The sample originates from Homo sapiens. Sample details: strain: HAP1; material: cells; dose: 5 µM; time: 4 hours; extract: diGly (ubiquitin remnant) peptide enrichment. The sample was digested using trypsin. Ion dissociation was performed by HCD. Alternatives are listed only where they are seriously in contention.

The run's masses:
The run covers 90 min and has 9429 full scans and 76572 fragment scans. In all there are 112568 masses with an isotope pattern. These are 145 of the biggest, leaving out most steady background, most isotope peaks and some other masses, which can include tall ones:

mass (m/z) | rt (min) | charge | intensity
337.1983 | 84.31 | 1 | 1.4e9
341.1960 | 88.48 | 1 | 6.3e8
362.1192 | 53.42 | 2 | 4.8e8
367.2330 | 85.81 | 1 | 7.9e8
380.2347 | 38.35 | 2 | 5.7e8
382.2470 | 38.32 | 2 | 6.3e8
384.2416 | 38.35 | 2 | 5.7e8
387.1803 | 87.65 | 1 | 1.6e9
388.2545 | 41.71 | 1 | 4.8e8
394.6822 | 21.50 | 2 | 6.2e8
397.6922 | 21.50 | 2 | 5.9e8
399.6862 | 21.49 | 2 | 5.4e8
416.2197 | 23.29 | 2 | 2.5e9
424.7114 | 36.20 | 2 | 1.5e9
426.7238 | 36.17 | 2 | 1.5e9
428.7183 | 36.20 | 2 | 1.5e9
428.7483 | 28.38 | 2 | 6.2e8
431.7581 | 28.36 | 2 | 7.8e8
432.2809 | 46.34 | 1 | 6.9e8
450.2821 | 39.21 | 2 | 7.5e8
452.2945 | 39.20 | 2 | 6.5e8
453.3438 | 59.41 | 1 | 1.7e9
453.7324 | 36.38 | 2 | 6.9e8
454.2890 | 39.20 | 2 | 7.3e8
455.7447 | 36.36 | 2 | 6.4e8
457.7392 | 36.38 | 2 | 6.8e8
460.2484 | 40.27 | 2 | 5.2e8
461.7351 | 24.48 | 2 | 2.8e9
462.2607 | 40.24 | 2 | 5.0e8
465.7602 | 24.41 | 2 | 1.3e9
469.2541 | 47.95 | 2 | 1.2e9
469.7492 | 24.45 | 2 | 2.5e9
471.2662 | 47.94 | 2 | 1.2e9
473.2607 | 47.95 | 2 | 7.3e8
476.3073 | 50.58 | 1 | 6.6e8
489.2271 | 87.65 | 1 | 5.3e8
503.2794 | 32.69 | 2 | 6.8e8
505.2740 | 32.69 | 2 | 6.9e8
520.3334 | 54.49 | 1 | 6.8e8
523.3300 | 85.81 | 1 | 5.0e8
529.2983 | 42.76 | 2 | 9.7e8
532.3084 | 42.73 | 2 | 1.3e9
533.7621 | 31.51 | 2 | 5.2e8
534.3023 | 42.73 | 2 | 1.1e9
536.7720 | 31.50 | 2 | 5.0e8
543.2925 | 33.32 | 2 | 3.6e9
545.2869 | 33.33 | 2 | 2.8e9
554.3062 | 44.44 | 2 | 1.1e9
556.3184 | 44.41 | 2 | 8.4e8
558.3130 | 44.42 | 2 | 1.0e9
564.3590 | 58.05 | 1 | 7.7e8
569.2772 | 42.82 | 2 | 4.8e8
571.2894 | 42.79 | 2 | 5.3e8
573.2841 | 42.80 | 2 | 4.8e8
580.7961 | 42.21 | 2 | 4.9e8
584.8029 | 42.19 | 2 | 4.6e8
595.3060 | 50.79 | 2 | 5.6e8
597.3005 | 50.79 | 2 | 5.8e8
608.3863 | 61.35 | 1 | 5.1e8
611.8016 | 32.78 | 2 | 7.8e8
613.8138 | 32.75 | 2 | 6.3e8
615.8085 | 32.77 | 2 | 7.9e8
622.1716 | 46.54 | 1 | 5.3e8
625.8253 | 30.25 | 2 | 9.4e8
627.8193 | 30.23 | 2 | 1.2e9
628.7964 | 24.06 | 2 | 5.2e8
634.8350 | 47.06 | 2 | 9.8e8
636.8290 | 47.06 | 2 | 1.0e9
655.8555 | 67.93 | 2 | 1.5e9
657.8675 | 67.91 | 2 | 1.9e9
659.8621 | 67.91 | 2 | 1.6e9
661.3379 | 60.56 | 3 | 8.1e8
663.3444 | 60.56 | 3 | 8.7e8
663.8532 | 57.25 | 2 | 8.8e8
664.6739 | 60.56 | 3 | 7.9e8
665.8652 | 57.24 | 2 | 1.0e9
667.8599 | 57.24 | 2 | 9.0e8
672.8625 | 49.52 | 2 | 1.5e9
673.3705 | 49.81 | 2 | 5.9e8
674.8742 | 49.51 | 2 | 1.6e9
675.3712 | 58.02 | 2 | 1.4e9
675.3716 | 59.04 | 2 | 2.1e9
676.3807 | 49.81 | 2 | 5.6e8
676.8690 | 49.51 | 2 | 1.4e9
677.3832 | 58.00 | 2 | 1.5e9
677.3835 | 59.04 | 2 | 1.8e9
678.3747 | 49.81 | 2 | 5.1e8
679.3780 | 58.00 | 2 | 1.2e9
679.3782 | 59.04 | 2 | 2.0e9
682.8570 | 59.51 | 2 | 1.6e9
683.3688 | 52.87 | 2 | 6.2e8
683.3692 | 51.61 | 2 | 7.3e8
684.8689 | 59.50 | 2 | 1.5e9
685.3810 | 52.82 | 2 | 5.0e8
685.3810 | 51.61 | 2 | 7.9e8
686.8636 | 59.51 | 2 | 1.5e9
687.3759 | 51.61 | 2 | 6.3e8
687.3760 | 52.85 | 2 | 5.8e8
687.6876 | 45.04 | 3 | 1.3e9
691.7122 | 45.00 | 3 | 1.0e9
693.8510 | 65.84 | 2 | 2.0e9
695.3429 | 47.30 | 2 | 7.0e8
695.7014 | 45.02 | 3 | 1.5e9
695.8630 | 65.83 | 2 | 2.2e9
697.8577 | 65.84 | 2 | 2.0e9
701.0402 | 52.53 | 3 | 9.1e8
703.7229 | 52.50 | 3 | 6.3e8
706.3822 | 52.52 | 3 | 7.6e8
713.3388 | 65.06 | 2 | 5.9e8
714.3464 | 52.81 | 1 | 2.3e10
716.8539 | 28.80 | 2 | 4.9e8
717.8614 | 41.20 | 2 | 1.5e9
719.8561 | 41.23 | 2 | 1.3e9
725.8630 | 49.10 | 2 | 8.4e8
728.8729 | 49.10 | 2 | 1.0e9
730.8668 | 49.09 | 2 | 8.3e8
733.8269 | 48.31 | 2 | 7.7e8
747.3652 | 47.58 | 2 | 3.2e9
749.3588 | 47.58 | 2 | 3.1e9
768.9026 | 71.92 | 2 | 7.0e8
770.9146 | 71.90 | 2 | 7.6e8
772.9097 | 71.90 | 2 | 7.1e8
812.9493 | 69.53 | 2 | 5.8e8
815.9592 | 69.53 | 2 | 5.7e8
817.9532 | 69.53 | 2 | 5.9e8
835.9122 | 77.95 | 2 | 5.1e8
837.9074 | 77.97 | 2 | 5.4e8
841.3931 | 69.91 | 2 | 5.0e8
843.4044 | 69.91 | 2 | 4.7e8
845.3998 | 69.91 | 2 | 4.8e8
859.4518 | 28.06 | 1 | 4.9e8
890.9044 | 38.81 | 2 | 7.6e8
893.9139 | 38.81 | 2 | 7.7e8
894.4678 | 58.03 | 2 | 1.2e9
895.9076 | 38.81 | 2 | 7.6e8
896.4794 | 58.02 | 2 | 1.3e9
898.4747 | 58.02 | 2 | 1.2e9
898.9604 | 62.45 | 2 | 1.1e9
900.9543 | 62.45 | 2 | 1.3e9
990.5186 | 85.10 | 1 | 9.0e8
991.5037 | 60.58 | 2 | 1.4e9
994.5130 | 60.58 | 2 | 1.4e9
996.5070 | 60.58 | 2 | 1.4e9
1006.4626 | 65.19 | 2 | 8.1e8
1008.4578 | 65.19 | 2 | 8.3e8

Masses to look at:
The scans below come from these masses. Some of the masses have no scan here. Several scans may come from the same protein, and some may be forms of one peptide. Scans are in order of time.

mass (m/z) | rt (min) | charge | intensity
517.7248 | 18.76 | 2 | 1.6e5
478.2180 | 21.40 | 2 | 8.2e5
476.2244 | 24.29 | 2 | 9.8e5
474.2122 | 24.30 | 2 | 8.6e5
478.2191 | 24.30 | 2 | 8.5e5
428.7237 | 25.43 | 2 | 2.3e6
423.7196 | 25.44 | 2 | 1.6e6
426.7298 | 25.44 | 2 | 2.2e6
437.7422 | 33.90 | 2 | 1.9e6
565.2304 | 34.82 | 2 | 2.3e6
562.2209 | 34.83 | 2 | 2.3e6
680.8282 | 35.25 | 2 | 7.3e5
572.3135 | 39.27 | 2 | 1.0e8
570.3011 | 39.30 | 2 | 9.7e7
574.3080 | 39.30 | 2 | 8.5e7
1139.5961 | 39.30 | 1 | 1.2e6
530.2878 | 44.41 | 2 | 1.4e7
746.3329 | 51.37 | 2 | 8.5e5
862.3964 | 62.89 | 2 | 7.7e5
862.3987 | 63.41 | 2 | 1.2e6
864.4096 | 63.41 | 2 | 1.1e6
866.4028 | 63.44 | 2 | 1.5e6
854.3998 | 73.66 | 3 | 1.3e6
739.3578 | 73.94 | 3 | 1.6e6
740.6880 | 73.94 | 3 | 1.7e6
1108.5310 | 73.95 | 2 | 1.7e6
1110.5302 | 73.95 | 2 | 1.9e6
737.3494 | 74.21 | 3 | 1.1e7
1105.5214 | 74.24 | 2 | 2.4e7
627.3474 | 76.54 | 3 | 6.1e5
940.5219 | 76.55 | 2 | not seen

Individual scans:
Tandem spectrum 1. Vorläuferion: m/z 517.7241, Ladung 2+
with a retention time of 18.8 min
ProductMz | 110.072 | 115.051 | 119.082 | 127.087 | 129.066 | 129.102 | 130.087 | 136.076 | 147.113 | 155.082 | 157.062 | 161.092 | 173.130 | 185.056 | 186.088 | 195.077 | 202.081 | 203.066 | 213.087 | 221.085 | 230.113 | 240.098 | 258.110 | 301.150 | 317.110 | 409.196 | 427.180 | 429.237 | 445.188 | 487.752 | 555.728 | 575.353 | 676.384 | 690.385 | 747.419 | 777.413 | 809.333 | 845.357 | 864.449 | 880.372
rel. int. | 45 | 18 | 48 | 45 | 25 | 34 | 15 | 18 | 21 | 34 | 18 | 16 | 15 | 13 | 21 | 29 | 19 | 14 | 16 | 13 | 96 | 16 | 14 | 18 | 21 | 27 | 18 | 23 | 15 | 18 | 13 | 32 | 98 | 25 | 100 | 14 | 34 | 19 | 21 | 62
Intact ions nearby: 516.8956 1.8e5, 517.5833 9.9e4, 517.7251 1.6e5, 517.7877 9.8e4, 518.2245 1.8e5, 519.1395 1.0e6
Fragment annotation:
409.196  y2
809.333  y6
880.372  y7
155.082  b2
127.087  a2
Putative peptide: GPAGNNDC[+125.0477]R[+6.0201] (30%)
Source protein: Serine/arginine-rich splicing factor 1 (SRSF1, Q07955), if the peptide is right

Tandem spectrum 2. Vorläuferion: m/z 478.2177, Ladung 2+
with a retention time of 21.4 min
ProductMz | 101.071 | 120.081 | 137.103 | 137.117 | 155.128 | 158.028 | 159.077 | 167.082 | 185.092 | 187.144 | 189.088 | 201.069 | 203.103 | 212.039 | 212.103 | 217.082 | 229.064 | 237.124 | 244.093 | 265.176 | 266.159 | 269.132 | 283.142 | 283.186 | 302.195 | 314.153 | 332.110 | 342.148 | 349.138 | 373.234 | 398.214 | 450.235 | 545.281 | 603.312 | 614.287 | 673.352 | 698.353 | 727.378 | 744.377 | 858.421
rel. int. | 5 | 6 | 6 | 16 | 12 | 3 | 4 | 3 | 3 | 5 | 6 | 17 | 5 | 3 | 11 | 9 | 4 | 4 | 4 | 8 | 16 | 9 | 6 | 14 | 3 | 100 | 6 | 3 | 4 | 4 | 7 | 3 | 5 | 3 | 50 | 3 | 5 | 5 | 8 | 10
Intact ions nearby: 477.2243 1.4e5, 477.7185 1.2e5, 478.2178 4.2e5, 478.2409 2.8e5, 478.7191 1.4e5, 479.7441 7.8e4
Fragment annotation:
155.128  y1
283.186  y2
398.214  y3
614.287  y5
727.378  y6
342.148  b2
137.117  y1-H2O
265.176  y2-H2O
266.159  y2-NH3
201.069  a1
314.153  a2
189.088  int SE-CO
217.082  int SE
244.093  int DQ
332.110  int SED
101.071  immonium Q
Putative peptide: C[+125.0477]ISEDQK[+8.0142] (90%)
Source protein: Cell growth-regulating nucleolar protein (LYAR, Q9NX58)

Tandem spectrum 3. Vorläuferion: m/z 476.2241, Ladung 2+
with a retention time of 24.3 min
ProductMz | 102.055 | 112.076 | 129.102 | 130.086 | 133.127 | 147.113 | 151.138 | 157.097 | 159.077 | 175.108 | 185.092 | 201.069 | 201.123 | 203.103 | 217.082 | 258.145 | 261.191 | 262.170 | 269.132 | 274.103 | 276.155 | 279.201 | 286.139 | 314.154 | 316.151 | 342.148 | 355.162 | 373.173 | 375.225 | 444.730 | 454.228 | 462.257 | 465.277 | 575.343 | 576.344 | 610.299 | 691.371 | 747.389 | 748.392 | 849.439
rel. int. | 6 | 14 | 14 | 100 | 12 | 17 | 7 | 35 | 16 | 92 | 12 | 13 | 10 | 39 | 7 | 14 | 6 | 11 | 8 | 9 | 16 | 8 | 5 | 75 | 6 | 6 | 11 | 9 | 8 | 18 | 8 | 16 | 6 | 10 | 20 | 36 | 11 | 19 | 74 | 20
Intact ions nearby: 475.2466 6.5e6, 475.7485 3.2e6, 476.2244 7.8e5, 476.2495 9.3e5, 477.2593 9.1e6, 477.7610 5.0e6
Fragment annotation:
151.138  y1
279.201  y2
610.299  y5
342.148  b2
133.127  y1-H2O
262.170  y2-NH3
201.069  a1
314.154  a2
102.055  immonium E
Putative peptide: C[+125.0477]ISEDQK[+4.0251] (40%)
Source protein: Cell growth-regulating nucleolar protein (LYAR, Q9NX58), if the peptide is right

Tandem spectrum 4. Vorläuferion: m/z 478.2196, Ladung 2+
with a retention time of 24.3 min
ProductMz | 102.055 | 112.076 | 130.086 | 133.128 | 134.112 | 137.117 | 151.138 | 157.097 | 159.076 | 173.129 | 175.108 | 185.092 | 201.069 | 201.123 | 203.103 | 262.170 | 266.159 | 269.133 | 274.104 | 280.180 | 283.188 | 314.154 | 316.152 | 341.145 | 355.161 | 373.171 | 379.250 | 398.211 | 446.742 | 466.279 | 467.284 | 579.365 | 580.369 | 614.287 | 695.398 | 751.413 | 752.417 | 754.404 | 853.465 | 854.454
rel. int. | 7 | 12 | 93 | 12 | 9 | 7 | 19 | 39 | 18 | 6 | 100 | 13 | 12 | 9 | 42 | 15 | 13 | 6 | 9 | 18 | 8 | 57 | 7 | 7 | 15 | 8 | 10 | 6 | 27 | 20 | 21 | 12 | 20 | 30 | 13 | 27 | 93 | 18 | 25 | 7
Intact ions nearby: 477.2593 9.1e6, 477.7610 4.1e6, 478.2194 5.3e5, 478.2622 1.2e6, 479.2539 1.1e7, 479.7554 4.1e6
Fragment annotation:
283.188  y2
398.211  y3
614.287  y5
137.117  y1-H2O
266.159  y2-NH3
201.069  a1
314.154  a2
102.055  immonium E
Putative peptide: C[+125.0477]ISEDQK[+8.0142] (50%)
Source protein: Cell growth-regulating nucleolar protein (LYAR, Q9NX58), if the peptide is right

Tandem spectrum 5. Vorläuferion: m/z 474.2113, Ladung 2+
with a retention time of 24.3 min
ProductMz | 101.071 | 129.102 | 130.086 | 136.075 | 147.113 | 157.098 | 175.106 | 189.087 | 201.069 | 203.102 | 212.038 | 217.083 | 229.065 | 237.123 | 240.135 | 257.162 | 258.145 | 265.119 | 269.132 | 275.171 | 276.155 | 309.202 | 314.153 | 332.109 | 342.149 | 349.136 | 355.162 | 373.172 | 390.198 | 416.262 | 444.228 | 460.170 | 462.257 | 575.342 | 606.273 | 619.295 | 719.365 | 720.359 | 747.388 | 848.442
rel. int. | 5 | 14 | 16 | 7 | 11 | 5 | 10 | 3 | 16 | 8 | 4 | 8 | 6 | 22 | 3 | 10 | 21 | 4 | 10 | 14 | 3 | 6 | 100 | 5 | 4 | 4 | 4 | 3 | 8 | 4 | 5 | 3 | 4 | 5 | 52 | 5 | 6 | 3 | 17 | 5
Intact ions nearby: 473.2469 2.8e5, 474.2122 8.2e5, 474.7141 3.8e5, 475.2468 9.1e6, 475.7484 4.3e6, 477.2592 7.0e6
Compared with scan 2, the neutral mass is about 8.01 Da lighter. Recurring here: scan 2's b2. Moved by the same mass: scan 2's y1 to 147.113, y2 to 275.171, y3 to 390.198, y5 to 606.273, y6 to 719.365.
Fragment annotation:
147.113  y1
275.171  y2
390.198  y3
606.273  y5
719.365  y6
342.149  b2
129.102  y1-H2O
130.086  y1-NH3
257.162  y2-H2O
258.145  y2-NH3
373.172  y3-NH3
201.069  a1
314.153  a2
189.087  int SE-CO
217.083  int SE
332.109  int SED
460.170  int SEDQ
101.071  immonium Q
Putative peptide: C[+125.0477]ISEDQK (90%)
Source protein: Cell growth-regulating nucleolar protein (LYAR, Q9NX58)

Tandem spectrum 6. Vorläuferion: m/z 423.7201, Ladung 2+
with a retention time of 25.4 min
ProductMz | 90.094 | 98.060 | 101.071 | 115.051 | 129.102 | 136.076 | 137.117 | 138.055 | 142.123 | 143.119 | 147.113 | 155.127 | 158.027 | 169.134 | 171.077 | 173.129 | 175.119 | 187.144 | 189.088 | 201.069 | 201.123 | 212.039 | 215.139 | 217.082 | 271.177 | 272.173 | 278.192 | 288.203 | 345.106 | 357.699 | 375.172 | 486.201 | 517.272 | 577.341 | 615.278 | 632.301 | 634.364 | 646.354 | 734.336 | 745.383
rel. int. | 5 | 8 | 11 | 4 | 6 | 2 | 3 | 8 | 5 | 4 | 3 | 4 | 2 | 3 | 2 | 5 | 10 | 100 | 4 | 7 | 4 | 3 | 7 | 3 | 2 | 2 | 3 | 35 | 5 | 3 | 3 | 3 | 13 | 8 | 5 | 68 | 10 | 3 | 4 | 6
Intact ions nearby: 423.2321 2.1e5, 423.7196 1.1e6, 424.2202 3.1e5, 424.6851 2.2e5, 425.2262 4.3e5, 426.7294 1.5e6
Fragment annotation:
175.119  y1
288.203  y2
517.272  y4
632.301  y5
745.383  y6
215.139  b2
271.177  y2-NH3
615.278  y5-NH3
187.144  a2
345.106  int DND
Putative peptide: TIDNDLR (99%)
Source protein: Sentrin-specific protease 7 (SENP7, Q9BQF6)

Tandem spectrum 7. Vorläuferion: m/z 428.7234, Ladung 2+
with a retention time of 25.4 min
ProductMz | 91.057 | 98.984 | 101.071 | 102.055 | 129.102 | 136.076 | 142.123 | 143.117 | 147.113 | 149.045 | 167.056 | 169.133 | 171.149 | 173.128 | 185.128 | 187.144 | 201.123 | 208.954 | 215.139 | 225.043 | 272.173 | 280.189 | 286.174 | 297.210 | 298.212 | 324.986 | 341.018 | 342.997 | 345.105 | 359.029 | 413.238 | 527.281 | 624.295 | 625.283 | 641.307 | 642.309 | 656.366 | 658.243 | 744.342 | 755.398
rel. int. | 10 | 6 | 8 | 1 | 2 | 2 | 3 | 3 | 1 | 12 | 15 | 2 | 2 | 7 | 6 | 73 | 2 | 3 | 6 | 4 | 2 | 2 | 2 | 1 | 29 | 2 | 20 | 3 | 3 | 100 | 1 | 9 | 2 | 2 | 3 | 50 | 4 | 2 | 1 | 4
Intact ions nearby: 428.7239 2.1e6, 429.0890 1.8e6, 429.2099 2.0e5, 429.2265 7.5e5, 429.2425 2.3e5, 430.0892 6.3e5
Relative to scan 6, the neutral mass is about 10.01 Da heavier. The peaks in common include scan 6's b2. Shifted by that mass: scan 6's y1 to 185.128, y2 to 298.212, y4 to 527.281, y5 to 642.309, y6 to 755.398.
Fragment annotation:
185.128  y1
298.212  y2
413.238  y3
527.281  y4
642.309  y5
755.398  y6
215.139  b2
624.295  y5-H2O
625.283  y5-NH3
187.144  a2
345.105  int DND
Putative peptide: TIDNDLR(+10) (99%)
Source protein: Sentrin-specific protease 7 (SENP7, Q9BQF6)

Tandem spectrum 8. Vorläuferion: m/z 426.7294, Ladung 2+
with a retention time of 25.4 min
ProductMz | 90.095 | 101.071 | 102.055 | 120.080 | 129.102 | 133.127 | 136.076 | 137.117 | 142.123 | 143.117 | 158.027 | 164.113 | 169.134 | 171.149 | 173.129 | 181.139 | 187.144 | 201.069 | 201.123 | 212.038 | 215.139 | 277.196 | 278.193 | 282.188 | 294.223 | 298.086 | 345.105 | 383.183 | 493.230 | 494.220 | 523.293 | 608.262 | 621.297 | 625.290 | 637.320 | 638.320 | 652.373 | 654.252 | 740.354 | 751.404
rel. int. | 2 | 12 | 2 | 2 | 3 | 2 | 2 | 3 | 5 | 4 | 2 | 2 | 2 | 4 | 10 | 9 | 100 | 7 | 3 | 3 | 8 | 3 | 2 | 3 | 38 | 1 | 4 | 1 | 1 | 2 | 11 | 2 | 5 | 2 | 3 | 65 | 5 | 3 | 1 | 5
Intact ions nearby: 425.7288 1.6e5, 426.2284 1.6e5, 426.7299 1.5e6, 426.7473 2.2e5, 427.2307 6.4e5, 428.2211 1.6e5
Against scan 6, this peptide measures about 6.02 Da heavier. The peaks in common include scan 6's b2. Moved by the same mass: that scan's y1 to 181.139, y2 to 294.223, y4 to 523.293, y5 to 638.320, y6 to 751.404.
Fragment annotation:
181.139  y1
294.223  y2
523.293  y4
638.320  y5
751.404  y6
215.139  b2
164.113  y1-NH3
277.196  y2-NH3
621.297  y5-NH3
187.144  a2
345.105  int DND
Putative peptide: TIDNDLR(+6) (99%)
Source protein: Sentrin-specific protease 7 (SENP7, Q9BQF6)

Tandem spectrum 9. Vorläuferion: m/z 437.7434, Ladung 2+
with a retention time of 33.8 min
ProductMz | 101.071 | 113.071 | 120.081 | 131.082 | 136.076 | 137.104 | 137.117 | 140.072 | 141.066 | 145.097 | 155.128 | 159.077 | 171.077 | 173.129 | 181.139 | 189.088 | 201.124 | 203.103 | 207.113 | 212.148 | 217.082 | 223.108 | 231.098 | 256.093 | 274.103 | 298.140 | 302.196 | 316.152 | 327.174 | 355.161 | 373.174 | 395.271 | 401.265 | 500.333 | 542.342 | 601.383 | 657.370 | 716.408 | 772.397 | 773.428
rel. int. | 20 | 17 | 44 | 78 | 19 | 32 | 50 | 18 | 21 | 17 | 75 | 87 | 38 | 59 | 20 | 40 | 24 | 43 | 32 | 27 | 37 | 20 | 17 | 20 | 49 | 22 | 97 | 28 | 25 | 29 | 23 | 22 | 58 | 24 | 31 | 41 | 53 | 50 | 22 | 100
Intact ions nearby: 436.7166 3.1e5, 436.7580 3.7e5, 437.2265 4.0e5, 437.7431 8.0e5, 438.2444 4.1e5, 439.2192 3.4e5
Fragment annotation:
155.128  y1
302.196  y2
401.265  y3
500.333  y4
601.383  y5
716.408  y6
773.428  y7
159.077  b2
274.103  b3
137.117  y1-H2O
141.066  b2-H2O
256.093  b3-H2O
131.082  a2
173.129  int TV-CO
189.088  int DT-CO
201.124  int TV
217.082  int DT
298.140  int DTV-H2O
316.152  int DTV
373.174  int GDTV
120.081  immonium F
Putative peptide: TGDTVVFK(+8) (99%)
Source protein: Malonate--CoA ligase ACSF3, mitochondrial (ACSF3, Q4G176)

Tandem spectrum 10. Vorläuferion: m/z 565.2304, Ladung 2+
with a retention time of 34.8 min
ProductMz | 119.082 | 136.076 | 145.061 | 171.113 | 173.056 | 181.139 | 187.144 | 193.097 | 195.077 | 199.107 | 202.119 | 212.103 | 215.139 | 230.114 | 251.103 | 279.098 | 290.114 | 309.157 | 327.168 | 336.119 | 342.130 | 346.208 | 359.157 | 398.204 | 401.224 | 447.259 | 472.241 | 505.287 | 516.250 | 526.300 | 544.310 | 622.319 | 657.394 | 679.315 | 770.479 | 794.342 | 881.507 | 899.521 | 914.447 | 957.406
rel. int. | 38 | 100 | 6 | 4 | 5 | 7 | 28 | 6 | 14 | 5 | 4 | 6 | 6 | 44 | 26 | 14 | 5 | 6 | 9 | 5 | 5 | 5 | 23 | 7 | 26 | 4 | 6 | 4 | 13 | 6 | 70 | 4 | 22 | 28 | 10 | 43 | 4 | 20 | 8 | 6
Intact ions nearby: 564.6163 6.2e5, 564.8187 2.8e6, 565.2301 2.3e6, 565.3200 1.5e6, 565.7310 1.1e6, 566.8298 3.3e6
Fragment annotation:
181.139  y1
401.224  y3
516.250  y4
679.315  y5
794.342  y6
957.406  y7
173.056  b2
336.119  b3
145.061  a2
136.076  immonium Y
Putative peptide: DGYDYDGYR(+6) (99%)
Source protein: Serine/arginine-rich splicing factor 1 (SRSF1, Q07955)

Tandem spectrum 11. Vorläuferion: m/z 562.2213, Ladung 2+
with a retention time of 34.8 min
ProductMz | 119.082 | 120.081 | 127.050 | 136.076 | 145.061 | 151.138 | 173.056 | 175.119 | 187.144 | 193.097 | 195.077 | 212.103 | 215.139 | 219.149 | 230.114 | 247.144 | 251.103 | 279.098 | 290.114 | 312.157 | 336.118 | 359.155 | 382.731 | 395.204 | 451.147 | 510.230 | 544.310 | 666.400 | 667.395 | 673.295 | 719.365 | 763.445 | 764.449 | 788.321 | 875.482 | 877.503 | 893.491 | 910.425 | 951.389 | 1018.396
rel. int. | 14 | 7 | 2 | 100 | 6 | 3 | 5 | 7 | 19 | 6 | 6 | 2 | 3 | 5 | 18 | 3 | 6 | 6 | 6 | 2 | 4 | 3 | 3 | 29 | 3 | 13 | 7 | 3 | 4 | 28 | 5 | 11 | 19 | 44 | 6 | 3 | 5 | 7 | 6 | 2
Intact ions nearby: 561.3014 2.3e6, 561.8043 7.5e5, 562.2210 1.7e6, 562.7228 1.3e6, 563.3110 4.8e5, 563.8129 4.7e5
Relative to scan 10, the neutral mass is about 6.02 Da lighter. Shared peaks include that scan's b2 and b3. Shifted by that mass: scan 10's y1 to 175.119, y3 to 395.204, y4 to 510.230, y5 to 673.295, y6 to 788.321.
Fragment annotation:
175.119  y1
395.204  y3
510.230  y4
673.295  y5
788.321  y6
951.389  y7
173.056  b2
336.118  b3
451.147  b4
145.061  a2
251.103  int YD-CO
279.098  int YD
136.076  immonium Y
Putative peptide: DGYDYDGYR (99%)
Source protein: Serine/arginine-rich splicing factor 1 (SRSF1, Q07955)

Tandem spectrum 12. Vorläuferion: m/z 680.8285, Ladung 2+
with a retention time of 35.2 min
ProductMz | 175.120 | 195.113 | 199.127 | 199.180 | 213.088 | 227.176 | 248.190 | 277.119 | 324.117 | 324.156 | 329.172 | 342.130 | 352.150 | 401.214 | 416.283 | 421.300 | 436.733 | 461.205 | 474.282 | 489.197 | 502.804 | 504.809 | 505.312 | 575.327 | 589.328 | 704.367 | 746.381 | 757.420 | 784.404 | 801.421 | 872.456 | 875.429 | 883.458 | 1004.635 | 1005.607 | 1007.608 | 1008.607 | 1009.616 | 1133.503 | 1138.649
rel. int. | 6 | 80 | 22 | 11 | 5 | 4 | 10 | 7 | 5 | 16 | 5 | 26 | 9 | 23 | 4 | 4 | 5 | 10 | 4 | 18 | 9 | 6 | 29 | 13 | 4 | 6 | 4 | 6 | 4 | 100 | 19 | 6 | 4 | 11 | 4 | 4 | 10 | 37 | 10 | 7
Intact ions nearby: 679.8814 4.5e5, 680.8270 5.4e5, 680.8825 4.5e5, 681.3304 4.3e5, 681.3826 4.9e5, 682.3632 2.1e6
Fragment annotation:
175.120  y1
474.282  y3
575.327  y4
704.367  y5
801.421  y6
401.214  y6++
872.456  y7
436.733  y7++
213.088  b2
342.130  b3
489.197  b4
784.404  y6-NH3
324.117  b3-H2O
461.205  a4
277.119  int EF
Putative peptide: (pyro)-QTEFAPETGK(gg)R (99%)
Source protein: ARL14 effector protein (ARL14EP, Q8N8R7)

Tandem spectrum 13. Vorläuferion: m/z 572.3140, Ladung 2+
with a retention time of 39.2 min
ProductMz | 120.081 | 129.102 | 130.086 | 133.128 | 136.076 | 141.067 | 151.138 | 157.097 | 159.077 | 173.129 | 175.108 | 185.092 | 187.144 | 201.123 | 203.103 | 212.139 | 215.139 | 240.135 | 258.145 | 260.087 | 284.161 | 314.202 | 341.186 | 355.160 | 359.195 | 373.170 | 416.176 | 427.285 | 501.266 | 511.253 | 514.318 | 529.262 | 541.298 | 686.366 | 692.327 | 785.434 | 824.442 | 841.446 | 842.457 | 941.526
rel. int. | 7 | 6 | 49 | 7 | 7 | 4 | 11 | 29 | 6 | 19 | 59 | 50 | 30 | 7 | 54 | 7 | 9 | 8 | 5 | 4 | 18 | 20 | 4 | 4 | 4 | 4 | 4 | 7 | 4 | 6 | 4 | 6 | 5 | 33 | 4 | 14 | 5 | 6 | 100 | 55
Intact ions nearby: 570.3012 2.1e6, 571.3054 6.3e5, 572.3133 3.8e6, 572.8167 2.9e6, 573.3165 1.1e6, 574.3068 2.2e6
Fragment annotation:
151.138  y1
314.202  y2
427.285  y3
514.318  y4
686.366  y6
785.434  y7
842.457  y8
941.526  y9
203.103  b2
359.195  b4
133.128  y1-H2O
824.442  y8-H2O
185.092  b2-H2O
284.161  b3-H2O
341.186  b4-H2O
175.108  a2
129.102  int VG-CO
157.097  int VG
173.129  int TV-CO
201.123  int TV
240.135  int TVG-H2O
258.145  int TVG
260.087  int DGS
373.170  int DGSL
136.076  immonium Y
Putative peptide: TTVGVDGSLYK(+4) (99%)
Source protein: Hexokinase-1 (HK1, P19367)

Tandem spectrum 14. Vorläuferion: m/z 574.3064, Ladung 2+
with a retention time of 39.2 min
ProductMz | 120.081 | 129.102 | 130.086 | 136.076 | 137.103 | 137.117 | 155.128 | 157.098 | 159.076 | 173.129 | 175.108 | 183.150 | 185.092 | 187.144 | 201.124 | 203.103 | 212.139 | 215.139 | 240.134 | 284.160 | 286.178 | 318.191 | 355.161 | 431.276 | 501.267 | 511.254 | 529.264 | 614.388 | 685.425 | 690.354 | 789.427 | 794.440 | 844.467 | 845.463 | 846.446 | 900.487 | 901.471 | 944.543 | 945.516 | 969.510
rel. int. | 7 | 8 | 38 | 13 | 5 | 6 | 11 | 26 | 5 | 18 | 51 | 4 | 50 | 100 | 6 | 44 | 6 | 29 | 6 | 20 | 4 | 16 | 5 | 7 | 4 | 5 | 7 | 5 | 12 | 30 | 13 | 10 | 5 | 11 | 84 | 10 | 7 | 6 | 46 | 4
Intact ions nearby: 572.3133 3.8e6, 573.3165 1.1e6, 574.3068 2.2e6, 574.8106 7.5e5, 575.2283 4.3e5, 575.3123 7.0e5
Against scan 13, this peptide measures about 3.98 Da heavier. The peaks in common include scan 13's b2. Moved by the same mass: scan 13's y1 to 155.128, y2 to 318.191, y3 to 431.276, y6 to 690.354, y7 to 789.427.
Fragment annotation:
155.128  y1
318.191  y2
431.276  y3
690.354  y6
789.427  y7
846.446  y8
945.516  y9
203.103  b2
137.117  y1-H2O
185.092  b2-H2O
284.160  b3-H2O
175.108  a2
129.102  int VG-CO
157.098  int VG
173.129  int TV-CO
201.124  int TV
136.076  immonium Y
Putative peptide: TTVGVDGSLYK(+8) (99%)
Source protein: Hexokinase-1 (HK1, P19367)

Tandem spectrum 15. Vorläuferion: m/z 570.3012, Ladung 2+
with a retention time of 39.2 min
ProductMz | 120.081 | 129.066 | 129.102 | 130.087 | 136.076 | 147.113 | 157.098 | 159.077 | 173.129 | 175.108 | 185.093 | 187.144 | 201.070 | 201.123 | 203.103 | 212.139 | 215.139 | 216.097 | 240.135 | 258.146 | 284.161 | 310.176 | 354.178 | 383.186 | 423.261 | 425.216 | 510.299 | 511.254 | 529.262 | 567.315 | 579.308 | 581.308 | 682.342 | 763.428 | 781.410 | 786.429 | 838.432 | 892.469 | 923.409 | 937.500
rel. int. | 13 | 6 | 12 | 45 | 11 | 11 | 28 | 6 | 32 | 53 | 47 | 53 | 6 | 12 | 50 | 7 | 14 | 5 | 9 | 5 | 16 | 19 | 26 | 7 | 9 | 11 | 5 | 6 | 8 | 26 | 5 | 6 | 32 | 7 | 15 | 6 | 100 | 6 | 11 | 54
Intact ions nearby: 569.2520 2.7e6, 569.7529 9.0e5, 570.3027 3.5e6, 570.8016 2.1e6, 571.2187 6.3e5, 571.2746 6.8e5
Against scan 13, this peptide measures about 4.03 Da lighter. The peaks in common include that scan's b2. Moved by the same mass: that scan's y1 to 147.113, y2 to 310.176, y3 to 423.261, y4 to 510.299, y6 to 682.342.
Fragment annotation:
147.113  y1
310.176  y2
423.261  y3
510.299  y4
567.315  y5
284.161  y5++
682.342  y6
781.410  y7
838.432  y8
937.500  y9
203.103  b2
129.102  y1-H2O
130.087  y1-NH3
185.093  b2-H2O
175.108  a2
157.098  int VG
173.129  int TV-CO
201.123  int TV
240.135  int TVG-H2O
258.146  int TVG
136.076  immonium Y
Putative peptide: TTVGVDGSLYK (99%)
Source protein: Hexokinase-1 (HK1, P19367)

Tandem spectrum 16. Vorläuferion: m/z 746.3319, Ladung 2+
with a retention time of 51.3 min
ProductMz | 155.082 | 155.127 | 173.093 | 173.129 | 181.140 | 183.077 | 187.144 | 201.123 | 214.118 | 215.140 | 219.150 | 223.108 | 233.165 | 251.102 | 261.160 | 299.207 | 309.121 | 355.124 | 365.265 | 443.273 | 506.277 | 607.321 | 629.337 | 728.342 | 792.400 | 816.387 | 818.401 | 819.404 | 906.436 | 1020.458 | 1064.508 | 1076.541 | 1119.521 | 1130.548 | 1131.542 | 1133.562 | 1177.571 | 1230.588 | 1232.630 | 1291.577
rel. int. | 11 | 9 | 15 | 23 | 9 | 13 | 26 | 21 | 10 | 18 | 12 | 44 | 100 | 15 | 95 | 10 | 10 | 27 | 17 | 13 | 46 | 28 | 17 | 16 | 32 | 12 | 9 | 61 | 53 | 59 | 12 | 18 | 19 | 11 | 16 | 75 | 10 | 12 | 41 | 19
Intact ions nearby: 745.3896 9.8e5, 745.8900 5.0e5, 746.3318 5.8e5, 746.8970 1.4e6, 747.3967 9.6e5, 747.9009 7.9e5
Fragment annotation:
181.140  y1
443.273  y3
629.337  y5
792.400  y6
1020.458  y7
1119.521  y8
1291.577  y10
183.077  b2-H2O
355.124  b4-H2O
173.093  a2
Putative peptide: EAGDVC[+125.0477]YADVYR[+6.0201] (90%)
Source protein: Serine/arginine-rich splicing factor 1 (SRSF1, Q07955)

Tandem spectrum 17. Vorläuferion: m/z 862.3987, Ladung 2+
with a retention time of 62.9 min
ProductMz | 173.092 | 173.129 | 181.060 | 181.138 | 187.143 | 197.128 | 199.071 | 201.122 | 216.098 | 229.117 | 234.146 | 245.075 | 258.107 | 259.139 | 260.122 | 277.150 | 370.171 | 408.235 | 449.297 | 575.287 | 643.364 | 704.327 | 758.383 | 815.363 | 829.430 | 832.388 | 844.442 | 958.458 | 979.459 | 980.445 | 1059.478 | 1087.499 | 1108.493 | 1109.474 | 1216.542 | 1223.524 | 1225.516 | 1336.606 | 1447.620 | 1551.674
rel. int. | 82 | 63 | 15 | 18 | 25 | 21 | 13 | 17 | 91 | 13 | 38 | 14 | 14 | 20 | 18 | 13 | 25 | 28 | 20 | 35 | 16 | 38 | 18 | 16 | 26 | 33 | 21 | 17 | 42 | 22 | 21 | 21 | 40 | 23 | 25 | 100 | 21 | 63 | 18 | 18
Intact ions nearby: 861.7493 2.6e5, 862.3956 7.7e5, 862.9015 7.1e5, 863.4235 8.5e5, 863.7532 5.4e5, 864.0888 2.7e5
Fragment annotation:
234.146  y2
575.287  y4
704.327  y5
832.388  y6
979.459  y7
1108.493  y8
1223.524  y9
1336.606  y10
1551.674  y12
173.092  b2
260.122  b3
815.363  y6-NH3
1447.620  y11-NH3
370.171  b4-H2O
173.129  int LS-CO
201.122  int LS
216.098  int SQ
229.117  int LD
245.075  int DE
258.107  int QE
Putative peptide: TASQLDEFQEC[+125.0477]LSK (90%)
Source protein: E3 ubiquitin-protein ligase COP1 (COP1, Q8NHY2)

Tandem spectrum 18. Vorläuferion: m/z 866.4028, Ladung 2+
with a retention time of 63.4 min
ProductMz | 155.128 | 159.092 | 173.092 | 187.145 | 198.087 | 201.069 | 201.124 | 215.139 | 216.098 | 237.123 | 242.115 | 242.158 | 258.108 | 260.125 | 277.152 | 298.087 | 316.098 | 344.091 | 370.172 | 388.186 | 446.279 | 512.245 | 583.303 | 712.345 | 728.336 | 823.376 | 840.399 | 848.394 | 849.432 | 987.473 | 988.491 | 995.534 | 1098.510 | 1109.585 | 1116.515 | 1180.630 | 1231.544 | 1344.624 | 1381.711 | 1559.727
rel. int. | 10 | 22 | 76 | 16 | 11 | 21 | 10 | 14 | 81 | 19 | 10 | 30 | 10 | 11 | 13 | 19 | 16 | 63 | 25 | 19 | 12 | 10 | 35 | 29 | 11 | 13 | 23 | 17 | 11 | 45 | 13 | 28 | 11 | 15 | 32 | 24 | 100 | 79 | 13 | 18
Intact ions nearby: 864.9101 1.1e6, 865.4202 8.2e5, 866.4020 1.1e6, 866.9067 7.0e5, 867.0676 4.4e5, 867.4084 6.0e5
Against scan 17, this peptide measures about 8.01 Da heavier. Recurring here: that scan's b2 and b3. Moved by the same mass: scan 17's y2 to 242.158, y4 to 583.303, y5 to 712.345, y6 to 840.399, y7 to 987.473.
Fragment annotation:
155.128  y1
242.158  y2
583.303  y4
712.345  y5
840.399  y6
987.473  y7
1116.515  y8
1231.544  y9
1344.624  y10
1559.727  y12
173.092  b2
260.125  b3
388.186  b4
823.376  y6-NH3
1098.510  y8-H2O
728.336  y11-NH3++
242.115  b3-H2O
370.172  b4-H2O
198.087  int SQ-H2O
201.124  int LS
216.098  int SQ
258.108  int QE
Putative peptide: TASQLDEFQEC[+125.0477]LSK[+8.0142] (90%)
Source protein: E3 ubiquitin-protein ligase COP1 (COP1, Q8NHY2)

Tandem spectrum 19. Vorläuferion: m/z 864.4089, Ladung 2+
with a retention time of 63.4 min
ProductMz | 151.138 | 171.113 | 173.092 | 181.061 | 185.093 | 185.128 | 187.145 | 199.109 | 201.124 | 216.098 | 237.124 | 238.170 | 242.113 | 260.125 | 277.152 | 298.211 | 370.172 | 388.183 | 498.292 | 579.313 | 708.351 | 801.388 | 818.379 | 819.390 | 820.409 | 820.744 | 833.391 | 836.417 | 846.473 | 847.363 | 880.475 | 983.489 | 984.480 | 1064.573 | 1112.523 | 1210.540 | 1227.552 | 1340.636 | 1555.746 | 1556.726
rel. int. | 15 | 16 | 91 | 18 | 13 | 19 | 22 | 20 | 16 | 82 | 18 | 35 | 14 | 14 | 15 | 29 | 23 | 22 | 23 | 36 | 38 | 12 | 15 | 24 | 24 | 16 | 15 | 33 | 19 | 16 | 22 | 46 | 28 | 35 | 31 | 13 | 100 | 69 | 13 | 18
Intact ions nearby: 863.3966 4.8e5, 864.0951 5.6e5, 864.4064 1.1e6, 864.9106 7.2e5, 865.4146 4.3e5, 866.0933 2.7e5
Against scan 17, the neutral mass is about 4.02 Da heavier. Recurring here: scan 17's b2 and b3. Shifted by that mass: that scan's y2 to 238.170, y4 to 579.313, y5 to 708.351, y6 to 836.417, y7 to 983.489.
Fragment annotation:
151.138  y1
238.170  y2
579.313  y4
708.351  y5
836.417  y6
983.489  y7
1112.523  y8
1227.552  y9
1340.636  y10
173.092  b2
260.125  b3
388.183  b4
819.390  y6-NH3
1210.540  y9-NH3
242.113  b3-H2O
370.172  b4-H2O
201.124  int LS
216.098  int SQ
Putative peptide: TASQLDEFQEC[+125.0477]LSK[+4.0251] (90%)
Source protein: E3 ubiquitin-protein ligase COP1 (COP1, Q8NHY2)

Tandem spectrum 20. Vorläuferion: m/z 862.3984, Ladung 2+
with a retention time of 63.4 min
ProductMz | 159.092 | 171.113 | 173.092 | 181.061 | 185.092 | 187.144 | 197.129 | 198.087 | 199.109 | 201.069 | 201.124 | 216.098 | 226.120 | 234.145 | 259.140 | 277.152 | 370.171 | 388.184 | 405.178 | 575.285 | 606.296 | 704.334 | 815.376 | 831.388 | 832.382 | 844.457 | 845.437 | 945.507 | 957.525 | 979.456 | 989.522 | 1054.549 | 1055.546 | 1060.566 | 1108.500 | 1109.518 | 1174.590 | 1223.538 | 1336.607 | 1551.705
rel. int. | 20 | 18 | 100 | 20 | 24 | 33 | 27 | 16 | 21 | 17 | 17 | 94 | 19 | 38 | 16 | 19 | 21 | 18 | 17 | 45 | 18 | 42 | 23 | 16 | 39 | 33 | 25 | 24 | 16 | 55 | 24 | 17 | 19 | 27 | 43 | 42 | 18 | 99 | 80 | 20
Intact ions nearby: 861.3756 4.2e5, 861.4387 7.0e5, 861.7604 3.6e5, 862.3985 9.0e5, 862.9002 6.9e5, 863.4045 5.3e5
Same precursor as scan 17. Recurring here: scan 17's y4, y5, y6, y7, y8, y9, y10 and y12.
Fragment annotation:
234.145  y2
575.285  y4
704.334  y5
832.382  y6
979.456  y7
1108.500  y8
1223.538  y9
1336.607  y10
1551.705  y12
173.092  b2
388.184  b4
370.171  b4-H2O
198.087  int SQ-H2O
201.124  int LS
216.098  int SQ
405.178  int EFQ
Putative peptide: TASQLDEFQEC[+125.0477]LSK (90%)
Source protein: E3 ubiquitin-protein ligase COP1 (COP1, Q8NHY2)

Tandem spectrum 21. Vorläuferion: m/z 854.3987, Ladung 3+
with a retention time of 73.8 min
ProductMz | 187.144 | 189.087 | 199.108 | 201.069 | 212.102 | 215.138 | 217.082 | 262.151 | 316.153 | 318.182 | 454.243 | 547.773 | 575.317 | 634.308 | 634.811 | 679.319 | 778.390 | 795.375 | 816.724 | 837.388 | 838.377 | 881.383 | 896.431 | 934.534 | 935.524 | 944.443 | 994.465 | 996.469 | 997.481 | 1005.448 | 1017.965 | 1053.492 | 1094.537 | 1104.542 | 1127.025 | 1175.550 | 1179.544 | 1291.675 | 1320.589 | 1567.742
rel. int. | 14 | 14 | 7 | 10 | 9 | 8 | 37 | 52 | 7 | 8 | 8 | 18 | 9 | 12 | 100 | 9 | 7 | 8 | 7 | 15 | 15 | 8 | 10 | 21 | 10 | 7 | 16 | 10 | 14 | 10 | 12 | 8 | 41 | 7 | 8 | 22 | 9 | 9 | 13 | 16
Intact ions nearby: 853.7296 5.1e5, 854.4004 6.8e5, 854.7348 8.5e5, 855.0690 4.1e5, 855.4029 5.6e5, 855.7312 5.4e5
Fragment annotation:
575.317  y5
1005.448  y9
634.811  y11++
944.443  y16++
1017.965  y17++
1053.492  y18++
1127.025  y19++
1175.550  y20++
212.102  b3
318.182  int AFV
Putative peptide: GGPPFAFVEFEDPR(+10)DAEDAVYGR(+10) (90%)
Source protein: Serine/arginine-rich splicing factor 1 (SRSF1, Q07955)

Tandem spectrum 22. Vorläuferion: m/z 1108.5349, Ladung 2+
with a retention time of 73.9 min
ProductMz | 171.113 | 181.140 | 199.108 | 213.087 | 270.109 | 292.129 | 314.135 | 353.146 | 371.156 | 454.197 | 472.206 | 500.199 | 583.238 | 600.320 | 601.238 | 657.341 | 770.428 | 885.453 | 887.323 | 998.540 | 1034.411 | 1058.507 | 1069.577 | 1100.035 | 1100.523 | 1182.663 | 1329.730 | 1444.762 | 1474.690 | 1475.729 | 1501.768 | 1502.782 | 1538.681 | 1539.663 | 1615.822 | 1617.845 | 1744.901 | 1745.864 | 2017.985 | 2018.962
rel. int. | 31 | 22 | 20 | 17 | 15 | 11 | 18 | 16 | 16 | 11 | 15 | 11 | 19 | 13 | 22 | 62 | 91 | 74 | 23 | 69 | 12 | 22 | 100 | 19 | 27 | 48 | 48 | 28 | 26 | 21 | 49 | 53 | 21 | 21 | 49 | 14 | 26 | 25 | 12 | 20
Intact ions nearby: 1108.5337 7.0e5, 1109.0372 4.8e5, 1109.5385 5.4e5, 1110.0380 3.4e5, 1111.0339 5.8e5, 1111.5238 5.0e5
Fragment annotation:
181.140  y1
600.320  y5
657.341  y6
770.428  y7
885.453  y8
998.540  y9
1069.577  y10
1182.663  y11
1329.730  y12
1444.762  y13
1501.768  y14
1615.822  y15
199.108  b2
314.135  b3
371.156  b4
472.206  b5
1034.411  b10
353.146  b4-H2O
454.197  b5-H2O
583.238  b6-H2O
171.113  a2
213.087  int PD
270.109  int PDG
500.199  int PDGTE
1502.782  y14 isotope
Putative peptide: TPDGTENGDFLALDLGGTNFR(+6) (99%)
Source protein: Hexokinase-1 (HK1, P19367)

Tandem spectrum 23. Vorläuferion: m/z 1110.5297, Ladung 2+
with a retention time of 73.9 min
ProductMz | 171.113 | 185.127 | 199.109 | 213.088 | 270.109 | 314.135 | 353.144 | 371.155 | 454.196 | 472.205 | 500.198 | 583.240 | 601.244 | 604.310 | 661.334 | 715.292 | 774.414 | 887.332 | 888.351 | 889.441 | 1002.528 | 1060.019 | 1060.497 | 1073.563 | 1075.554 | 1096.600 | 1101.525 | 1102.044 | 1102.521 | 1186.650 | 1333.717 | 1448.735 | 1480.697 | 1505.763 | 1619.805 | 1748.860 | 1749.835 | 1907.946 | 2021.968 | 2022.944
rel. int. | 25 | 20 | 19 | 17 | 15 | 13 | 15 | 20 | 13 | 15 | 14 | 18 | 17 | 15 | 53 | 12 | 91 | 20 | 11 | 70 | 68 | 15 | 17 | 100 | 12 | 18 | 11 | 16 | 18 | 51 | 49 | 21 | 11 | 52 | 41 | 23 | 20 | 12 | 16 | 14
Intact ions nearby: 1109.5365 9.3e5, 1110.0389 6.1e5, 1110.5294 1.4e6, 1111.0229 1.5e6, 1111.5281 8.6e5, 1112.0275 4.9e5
Compared with scan 22, this peptide measures about 3.99 Da heavier. Shared peaks include scan 22's b2, b3, b4 and b5. Shifted by that mass: scan 22's y1 to 185.127, y5 to 604.310, y6 to 661.334, y7 to 774.414, y8 to 889.441.
Fragment annotation:
185.127  y1
604.310  y5
661.334  y6
774.414  y7
889.441  y8
1002.528  y9
1073.563  y10
1186.650  y11
1333.717  y12
1448.735  y13
1505.763  y14
1619.805  y15
1748.860  y16
2021.968  y19
199.109  b2
314.135  b3
371.155  b4
472.205  b5
601.244  b6
715.292  b7
887.332  b9
353.144  b4-H2O
454.196  b5-H2O
583.240  b6-H2O
171.113  a2
1101.525  precursor-H2O++
213.088  int PD
270.109  int PDG
500.198  int PDGTE
Putative peptide: TPDGTENGDFLALDLGGTNFR(+10) (99%)
Source protein: Hexokinase-1 (HK1, P19367)

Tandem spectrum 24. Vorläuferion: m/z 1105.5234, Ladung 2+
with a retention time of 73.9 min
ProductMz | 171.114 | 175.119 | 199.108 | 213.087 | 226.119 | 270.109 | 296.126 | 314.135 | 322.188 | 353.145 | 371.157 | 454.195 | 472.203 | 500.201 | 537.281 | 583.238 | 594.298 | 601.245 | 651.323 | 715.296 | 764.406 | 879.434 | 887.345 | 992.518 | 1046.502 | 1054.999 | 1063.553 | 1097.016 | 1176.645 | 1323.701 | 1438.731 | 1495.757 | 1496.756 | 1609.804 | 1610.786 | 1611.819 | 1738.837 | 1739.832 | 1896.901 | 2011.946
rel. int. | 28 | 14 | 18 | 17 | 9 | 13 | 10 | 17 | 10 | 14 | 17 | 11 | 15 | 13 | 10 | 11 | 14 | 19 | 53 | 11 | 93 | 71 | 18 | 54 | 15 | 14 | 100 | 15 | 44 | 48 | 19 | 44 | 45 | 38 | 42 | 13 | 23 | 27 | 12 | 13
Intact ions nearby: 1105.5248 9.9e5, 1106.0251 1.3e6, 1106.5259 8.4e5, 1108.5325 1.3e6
Against scan 22, this peptide measures about 6.02 Da lighter. The peaks in common include scan 22's b2, b3, b4 and b5. Moved by the same mass: that scan's y1 to 175.119, y5 to 594.298, y6 to 651.323, y7 to 764.406, y8 to 879.434.
Fragment annotation:
175.119  y1
322.188  y2
537.281  y4
594.298  y5
651.323  y6
764.406  y7
879.434  y8
992.518  y9
1063.553  y10
1176.645  y11
1323.701  y12
1438.731  y13
1495.757  y14
1609.804  y15
1738.837  y16
1896.901  y18
2011.946  y19
1054.999  y20++
199.108  b2
314.135  b3
371.157  b4
472.203  b5
601.245  b6
715.296  b7
887.345  b9
1046.502  y20-NH3++
296.126  b3-H2O
353.145  b4-H2O
454.195  b5-H2O
583.238  b6-H2O
171.114  a2
1097.016  precursor-NH3++
213.087  int PD
270.109  int PDG
500.201  int PDGTE
1496.756  y14 isotope
1739.832  y16 isotope
Putative peptide: TPDGTENGDFLALDLGGTNFR (99%)
Source protein: Hexokinase-1 (HK1, P19367)

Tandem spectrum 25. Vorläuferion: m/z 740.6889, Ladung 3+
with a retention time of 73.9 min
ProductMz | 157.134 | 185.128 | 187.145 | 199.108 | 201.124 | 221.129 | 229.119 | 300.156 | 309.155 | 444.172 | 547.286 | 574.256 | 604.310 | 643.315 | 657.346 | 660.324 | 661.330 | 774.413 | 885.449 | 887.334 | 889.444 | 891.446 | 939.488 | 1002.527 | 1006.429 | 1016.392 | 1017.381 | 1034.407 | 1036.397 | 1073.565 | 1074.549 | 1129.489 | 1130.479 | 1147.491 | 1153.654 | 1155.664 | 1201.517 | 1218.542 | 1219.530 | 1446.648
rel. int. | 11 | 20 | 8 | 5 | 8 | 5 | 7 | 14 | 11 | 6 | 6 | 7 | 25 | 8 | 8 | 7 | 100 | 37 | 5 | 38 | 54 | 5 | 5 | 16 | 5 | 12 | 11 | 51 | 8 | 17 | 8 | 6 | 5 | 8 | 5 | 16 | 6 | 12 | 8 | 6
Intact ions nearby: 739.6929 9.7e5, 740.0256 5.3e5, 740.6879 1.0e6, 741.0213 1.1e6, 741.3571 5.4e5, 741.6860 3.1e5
The same neutral mass as scan 23, at another charge and at about the same time. Shared peaks include scan 23's b9, y1, y5, y6, y7, y8, y9 and y10.
Fragment annotation:
185.128  y1
547.286  y4
604.310  y5
661.330  y6
774.413  y7
889.444  y8
1002.527  y9
1073.565  y10
199.108  b2
887.334  b9
1034.407  b10
1147.491  b11
1218.542  b12
1446.648  b14
643.315  y6-H2O
1016.392  b10-H2O
1017.381  b10-NH3
1129.489  b11-H2O
1130.479  b11-NH3
1201.517  b12-NH3
201.124  int LD-CO
229.119  int LD
300.156  int ALD
Putative peptide: TPDGTENGDFLALDLGGTNFR(+10) (99%)
Source protein: Hexokinase-1 (HK1, P19367)

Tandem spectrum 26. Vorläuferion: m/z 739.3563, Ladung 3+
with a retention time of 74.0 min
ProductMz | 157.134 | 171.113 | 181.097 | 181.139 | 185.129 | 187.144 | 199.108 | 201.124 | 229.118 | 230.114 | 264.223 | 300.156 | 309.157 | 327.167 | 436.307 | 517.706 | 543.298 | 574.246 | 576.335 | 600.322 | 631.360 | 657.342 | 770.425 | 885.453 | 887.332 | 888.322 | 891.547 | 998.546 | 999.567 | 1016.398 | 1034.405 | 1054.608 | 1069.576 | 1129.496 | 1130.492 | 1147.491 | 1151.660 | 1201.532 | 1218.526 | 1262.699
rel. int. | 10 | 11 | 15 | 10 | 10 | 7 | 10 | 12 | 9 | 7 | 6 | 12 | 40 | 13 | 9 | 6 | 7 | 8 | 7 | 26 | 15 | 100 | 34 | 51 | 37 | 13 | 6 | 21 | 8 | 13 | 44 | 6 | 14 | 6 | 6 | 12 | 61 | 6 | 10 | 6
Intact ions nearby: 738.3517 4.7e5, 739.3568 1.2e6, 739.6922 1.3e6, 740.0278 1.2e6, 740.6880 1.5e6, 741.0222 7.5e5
Same neutral mass as scan 22, in a different charge state and at about the same time. The peaks in common include scan 22's b10, y1, y5, y6, y7, y8, y9 and y10.
Fragment annotation:
181.139  y1
543.298  y4
600.322  y5
657.342  y6
770.425  y7
885.453  y8
998.546  y9
1069.576  y10
199.108  b2
887.332  b9
1034.405  b10
1147.491  b11
1218.526  b12
181.097  b2-H2O
1016.398  b10-H2O
171.113  a2
157.134  int LA-CO
185.129  int LA
201.124  int LD-CO
229.118  int LD
300.156  int ALD
Putative peptide: TPDGTENGDFLALDLGGTNFR(+6) (98%)
Source protein: Hexokinase-1 (HK1, P19367)

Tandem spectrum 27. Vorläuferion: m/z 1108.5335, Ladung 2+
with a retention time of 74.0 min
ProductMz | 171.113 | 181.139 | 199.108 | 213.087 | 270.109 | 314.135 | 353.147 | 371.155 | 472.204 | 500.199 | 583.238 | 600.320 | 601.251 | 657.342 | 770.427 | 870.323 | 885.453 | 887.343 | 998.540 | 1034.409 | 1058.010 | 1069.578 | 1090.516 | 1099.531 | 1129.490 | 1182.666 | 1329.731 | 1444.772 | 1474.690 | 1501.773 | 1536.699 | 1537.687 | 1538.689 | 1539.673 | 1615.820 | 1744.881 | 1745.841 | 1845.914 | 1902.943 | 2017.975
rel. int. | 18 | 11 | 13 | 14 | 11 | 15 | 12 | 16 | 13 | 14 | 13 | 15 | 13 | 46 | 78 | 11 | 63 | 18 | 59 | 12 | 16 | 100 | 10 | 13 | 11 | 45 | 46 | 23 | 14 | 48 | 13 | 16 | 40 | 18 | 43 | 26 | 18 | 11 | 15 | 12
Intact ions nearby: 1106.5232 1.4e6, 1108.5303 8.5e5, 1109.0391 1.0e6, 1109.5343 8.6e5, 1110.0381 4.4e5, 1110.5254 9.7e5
Same precursor as scan 22 and at about the same time. The peaks in common include that scan's y8, y9, y10, y11, y12, y13, y14 and y15.
Fragment annotation:
181.139  y1
600.320  y5
657.342  y6
770.427  y7
885.453  y8
998.540  y9
1069.578  y10
1182.666  y11
1329.731  y12
1444.772  y13
1501.773  y14
1615.820  y15
1744.881  y16
1845.914  y17
1902.943  y18
2017.975  y19
1058.010  y20++
199.108  b2
314.135  b3
371.155  b4
472.204  b5
601.251  b6
887.343  b9
1034.409  b10
353.147  b4-H2O
583.238  b6-H2O
870.323  b9-NH3
1129.490  b11-H2O
171.113  a2
1099.531  precursor-H2O++
213.087  int PD
270.109  int PDG
500.199  int PDGTE
Putative peptide: TPDGTENGDFLALDLGGTNFR(+6) (99%)
Source protein: Hexokinase-1 (HK1, P19367)

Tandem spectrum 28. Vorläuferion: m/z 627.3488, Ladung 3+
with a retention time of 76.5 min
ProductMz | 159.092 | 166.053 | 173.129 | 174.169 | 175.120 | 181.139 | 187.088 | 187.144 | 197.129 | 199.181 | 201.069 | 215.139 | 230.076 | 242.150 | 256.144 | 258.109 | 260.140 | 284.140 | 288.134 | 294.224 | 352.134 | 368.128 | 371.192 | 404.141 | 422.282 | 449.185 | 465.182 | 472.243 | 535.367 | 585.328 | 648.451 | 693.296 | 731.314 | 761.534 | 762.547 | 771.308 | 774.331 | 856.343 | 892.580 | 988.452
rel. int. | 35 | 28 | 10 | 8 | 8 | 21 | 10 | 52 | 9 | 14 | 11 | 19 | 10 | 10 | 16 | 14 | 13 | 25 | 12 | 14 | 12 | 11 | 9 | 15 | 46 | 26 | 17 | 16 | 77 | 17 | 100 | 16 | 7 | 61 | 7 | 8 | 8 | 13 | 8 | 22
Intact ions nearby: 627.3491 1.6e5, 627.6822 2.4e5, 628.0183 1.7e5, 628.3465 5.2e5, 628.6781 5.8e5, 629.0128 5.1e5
Fragment annotation:
181.139  y1
294.224  y2
422.282  y3
535.367  y4
648.451  y5
761.534  y6
892.580  y7
215.139  b2
472.243  b4
585.328  b5
988.452  b9
197.129  b2-H2O
187.144  a2
230.076  int ND
242.150  int LQ
258.109  int QE
371.192  int LQE
404.141  int SSND
Putative peptide: TLQELSSNDMLLLQLR(+6) (99%)
Source protein: ARL14 effector protein (ARL14EP, Q8N8R7)

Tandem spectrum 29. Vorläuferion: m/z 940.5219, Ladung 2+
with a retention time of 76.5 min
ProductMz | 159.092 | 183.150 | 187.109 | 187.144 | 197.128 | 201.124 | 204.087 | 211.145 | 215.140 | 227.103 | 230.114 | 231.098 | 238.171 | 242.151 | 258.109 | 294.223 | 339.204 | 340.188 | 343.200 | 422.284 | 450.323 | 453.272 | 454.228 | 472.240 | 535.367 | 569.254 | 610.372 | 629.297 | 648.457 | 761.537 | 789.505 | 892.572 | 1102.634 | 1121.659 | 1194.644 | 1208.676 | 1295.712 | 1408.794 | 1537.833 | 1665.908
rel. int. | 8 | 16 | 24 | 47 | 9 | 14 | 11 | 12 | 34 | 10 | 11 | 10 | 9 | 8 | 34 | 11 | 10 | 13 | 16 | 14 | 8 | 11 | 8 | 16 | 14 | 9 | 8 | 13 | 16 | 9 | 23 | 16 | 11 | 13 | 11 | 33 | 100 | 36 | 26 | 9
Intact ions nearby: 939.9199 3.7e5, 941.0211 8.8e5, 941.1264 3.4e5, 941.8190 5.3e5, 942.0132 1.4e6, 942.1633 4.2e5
Same neutral mass as scan 28, at another charge and at about the same time. The peaks in common include scan 28's b2, b4, y2, y3, y4, y5, y6 and y7.
Fragment annotation:
294.223  y2
422.284  y3
535.367  y4
648.457  y5
761.537  y6
892.572  y7
1121.659  y9
1208.676  y10
1295.712  y11
1408.794  y12
1537.833  y13
1665.908  y14
215.140  b2
343.200  b3
472.240  b4
197.128  b2-H2O
454.228  b4-H2O
187.144  a2
201.124  int LS
230.114  int QE-CO
242.151  int LQ
258.109  int QE
Putative peptide: TLQELSSNDMLLLQLR(+6) (99%)
Source protein: ARL14 effector protein (ARL14EP, Q8N8R7)

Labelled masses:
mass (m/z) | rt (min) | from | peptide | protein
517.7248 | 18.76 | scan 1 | GPAGNNDC[+125.0477]R[+6.0201] (only a guess) | SRSF1, if the peptide is right
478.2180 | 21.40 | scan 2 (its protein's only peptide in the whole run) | C[+125.0477]ISEDQK[+8.0142] | LYAR (rests on one peptide)
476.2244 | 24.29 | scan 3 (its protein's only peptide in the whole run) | C[+125.0477]ISEDQK[+4.0251] (only a guess) | LYAR, if the peptide is right (rests on one peptide)
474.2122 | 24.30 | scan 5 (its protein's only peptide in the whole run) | C[+125.0477]ISEDQK | LYAR (rests on one peptide)
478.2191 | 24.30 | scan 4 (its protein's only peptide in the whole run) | C[+125.0477]ISEDQK[+8.0142] (only a guess) | LYAR, if the peptide is right (rests on one peptide)
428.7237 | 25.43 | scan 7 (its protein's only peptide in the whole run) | TIDNDLR(+10) | SENP7 (rests on one peptide)
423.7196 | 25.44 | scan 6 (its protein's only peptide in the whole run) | TIDNDLR | SENP7 (rests on one peptide)
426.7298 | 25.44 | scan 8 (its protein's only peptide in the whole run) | TIDNDLR(+6) | SENP7 (rests on one peptide)
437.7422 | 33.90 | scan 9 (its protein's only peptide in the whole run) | TGDTVVFK(+8) | ACSF3 (rests on one peptide)
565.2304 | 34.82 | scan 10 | DGYDYDGYR(+6) | SRSF1
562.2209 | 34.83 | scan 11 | DGYDYDGYR | SRSF1
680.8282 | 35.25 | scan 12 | (pyro)-QTEFAPETGK(gg)R | ARL14EP
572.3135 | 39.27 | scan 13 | TTVGVDGSLYK(+4) | HK1
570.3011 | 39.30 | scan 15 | TTVGVDGSLYK | HK1
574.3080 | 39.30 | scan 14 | TTVGVDGSLYK(+8) | HK1
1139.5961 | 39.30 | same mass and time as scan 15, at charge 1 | TTVGVDGSLYK | HK1
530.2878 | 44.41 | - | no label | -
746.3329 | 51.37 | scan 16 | EAGDVC[+125.0477]YADVYR[+6.0201] | SRSF1
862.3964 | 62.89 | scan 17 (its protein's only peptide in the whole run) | TASQLDEFQEC[+125.0477]LSK | COP1 (rests on one peptide)
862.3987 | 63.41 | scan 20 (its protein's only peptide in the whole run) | TASQLDEFQEC[+125.0477]LSK | COP1 (rests on one peptide)
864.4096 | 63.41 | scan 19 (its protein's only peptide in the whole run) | TASQLDEFQEC[+125.0477]LSK[+4.0251] | COP1 (rests on one peptide)
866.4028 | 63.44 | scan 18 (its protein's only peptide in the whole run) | TASQLDEFQEC[+125.0477]LSK[+8.0142] | COP1 (rests on one peptide)
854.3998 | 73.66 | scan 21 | GGPPFAFVEFEDPR(+10)DAEDAVYGR(+10) | SRSF1
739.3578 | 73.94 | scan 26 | TPDGTENGDFLALDLGGTNFR(+6) | HK1
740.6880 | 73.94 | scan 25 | TPDGTENGDFLALDLGGTNFR(+10) | HK1
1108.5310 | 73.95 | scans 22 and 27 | TPDGTENGDFLALDLGGTNFR(+6) | HK1
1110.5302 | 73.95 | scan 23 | TPDGTENGDFLALDLGGTNFR(+10) | HK1
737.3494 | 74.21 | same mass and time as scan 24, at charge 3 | TPDGTENGDFLALDLGGTNFR | HK1
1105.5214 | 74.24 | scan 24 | TPDGTENGDFLALDLGGTNFR | HK1
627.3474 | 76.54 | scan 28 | TLQELSSNDMLLLQLR(+6) | ARL14EP
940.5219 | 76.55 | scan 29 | TLQELSSNDMLLLQLR(+6) | ARL14EP

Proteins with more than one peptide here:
- Scans 10, 11, 16 and 21: 3 peptides of Serine/arginine-rich splicing factor 1 (SRSF1, Q07955). These scans cover residues 52-83 and 143-154 of its 248 residues. Scan 1 may belong here too.
- Scans 12, 28 and 29: 2 peptides of ARL14 effector protein (ARL14EP, Q8N8R7). These scans cover residues 30-45 and 160-170 of its 260 residues.
- Scans 13, 14, 15, 22, 23, 24, 25, 26 and 27: 2 peptides of Hexokinase-1 (HK1, P19367). These scans cover residues 408-418 and 519-539 of its 917 residues.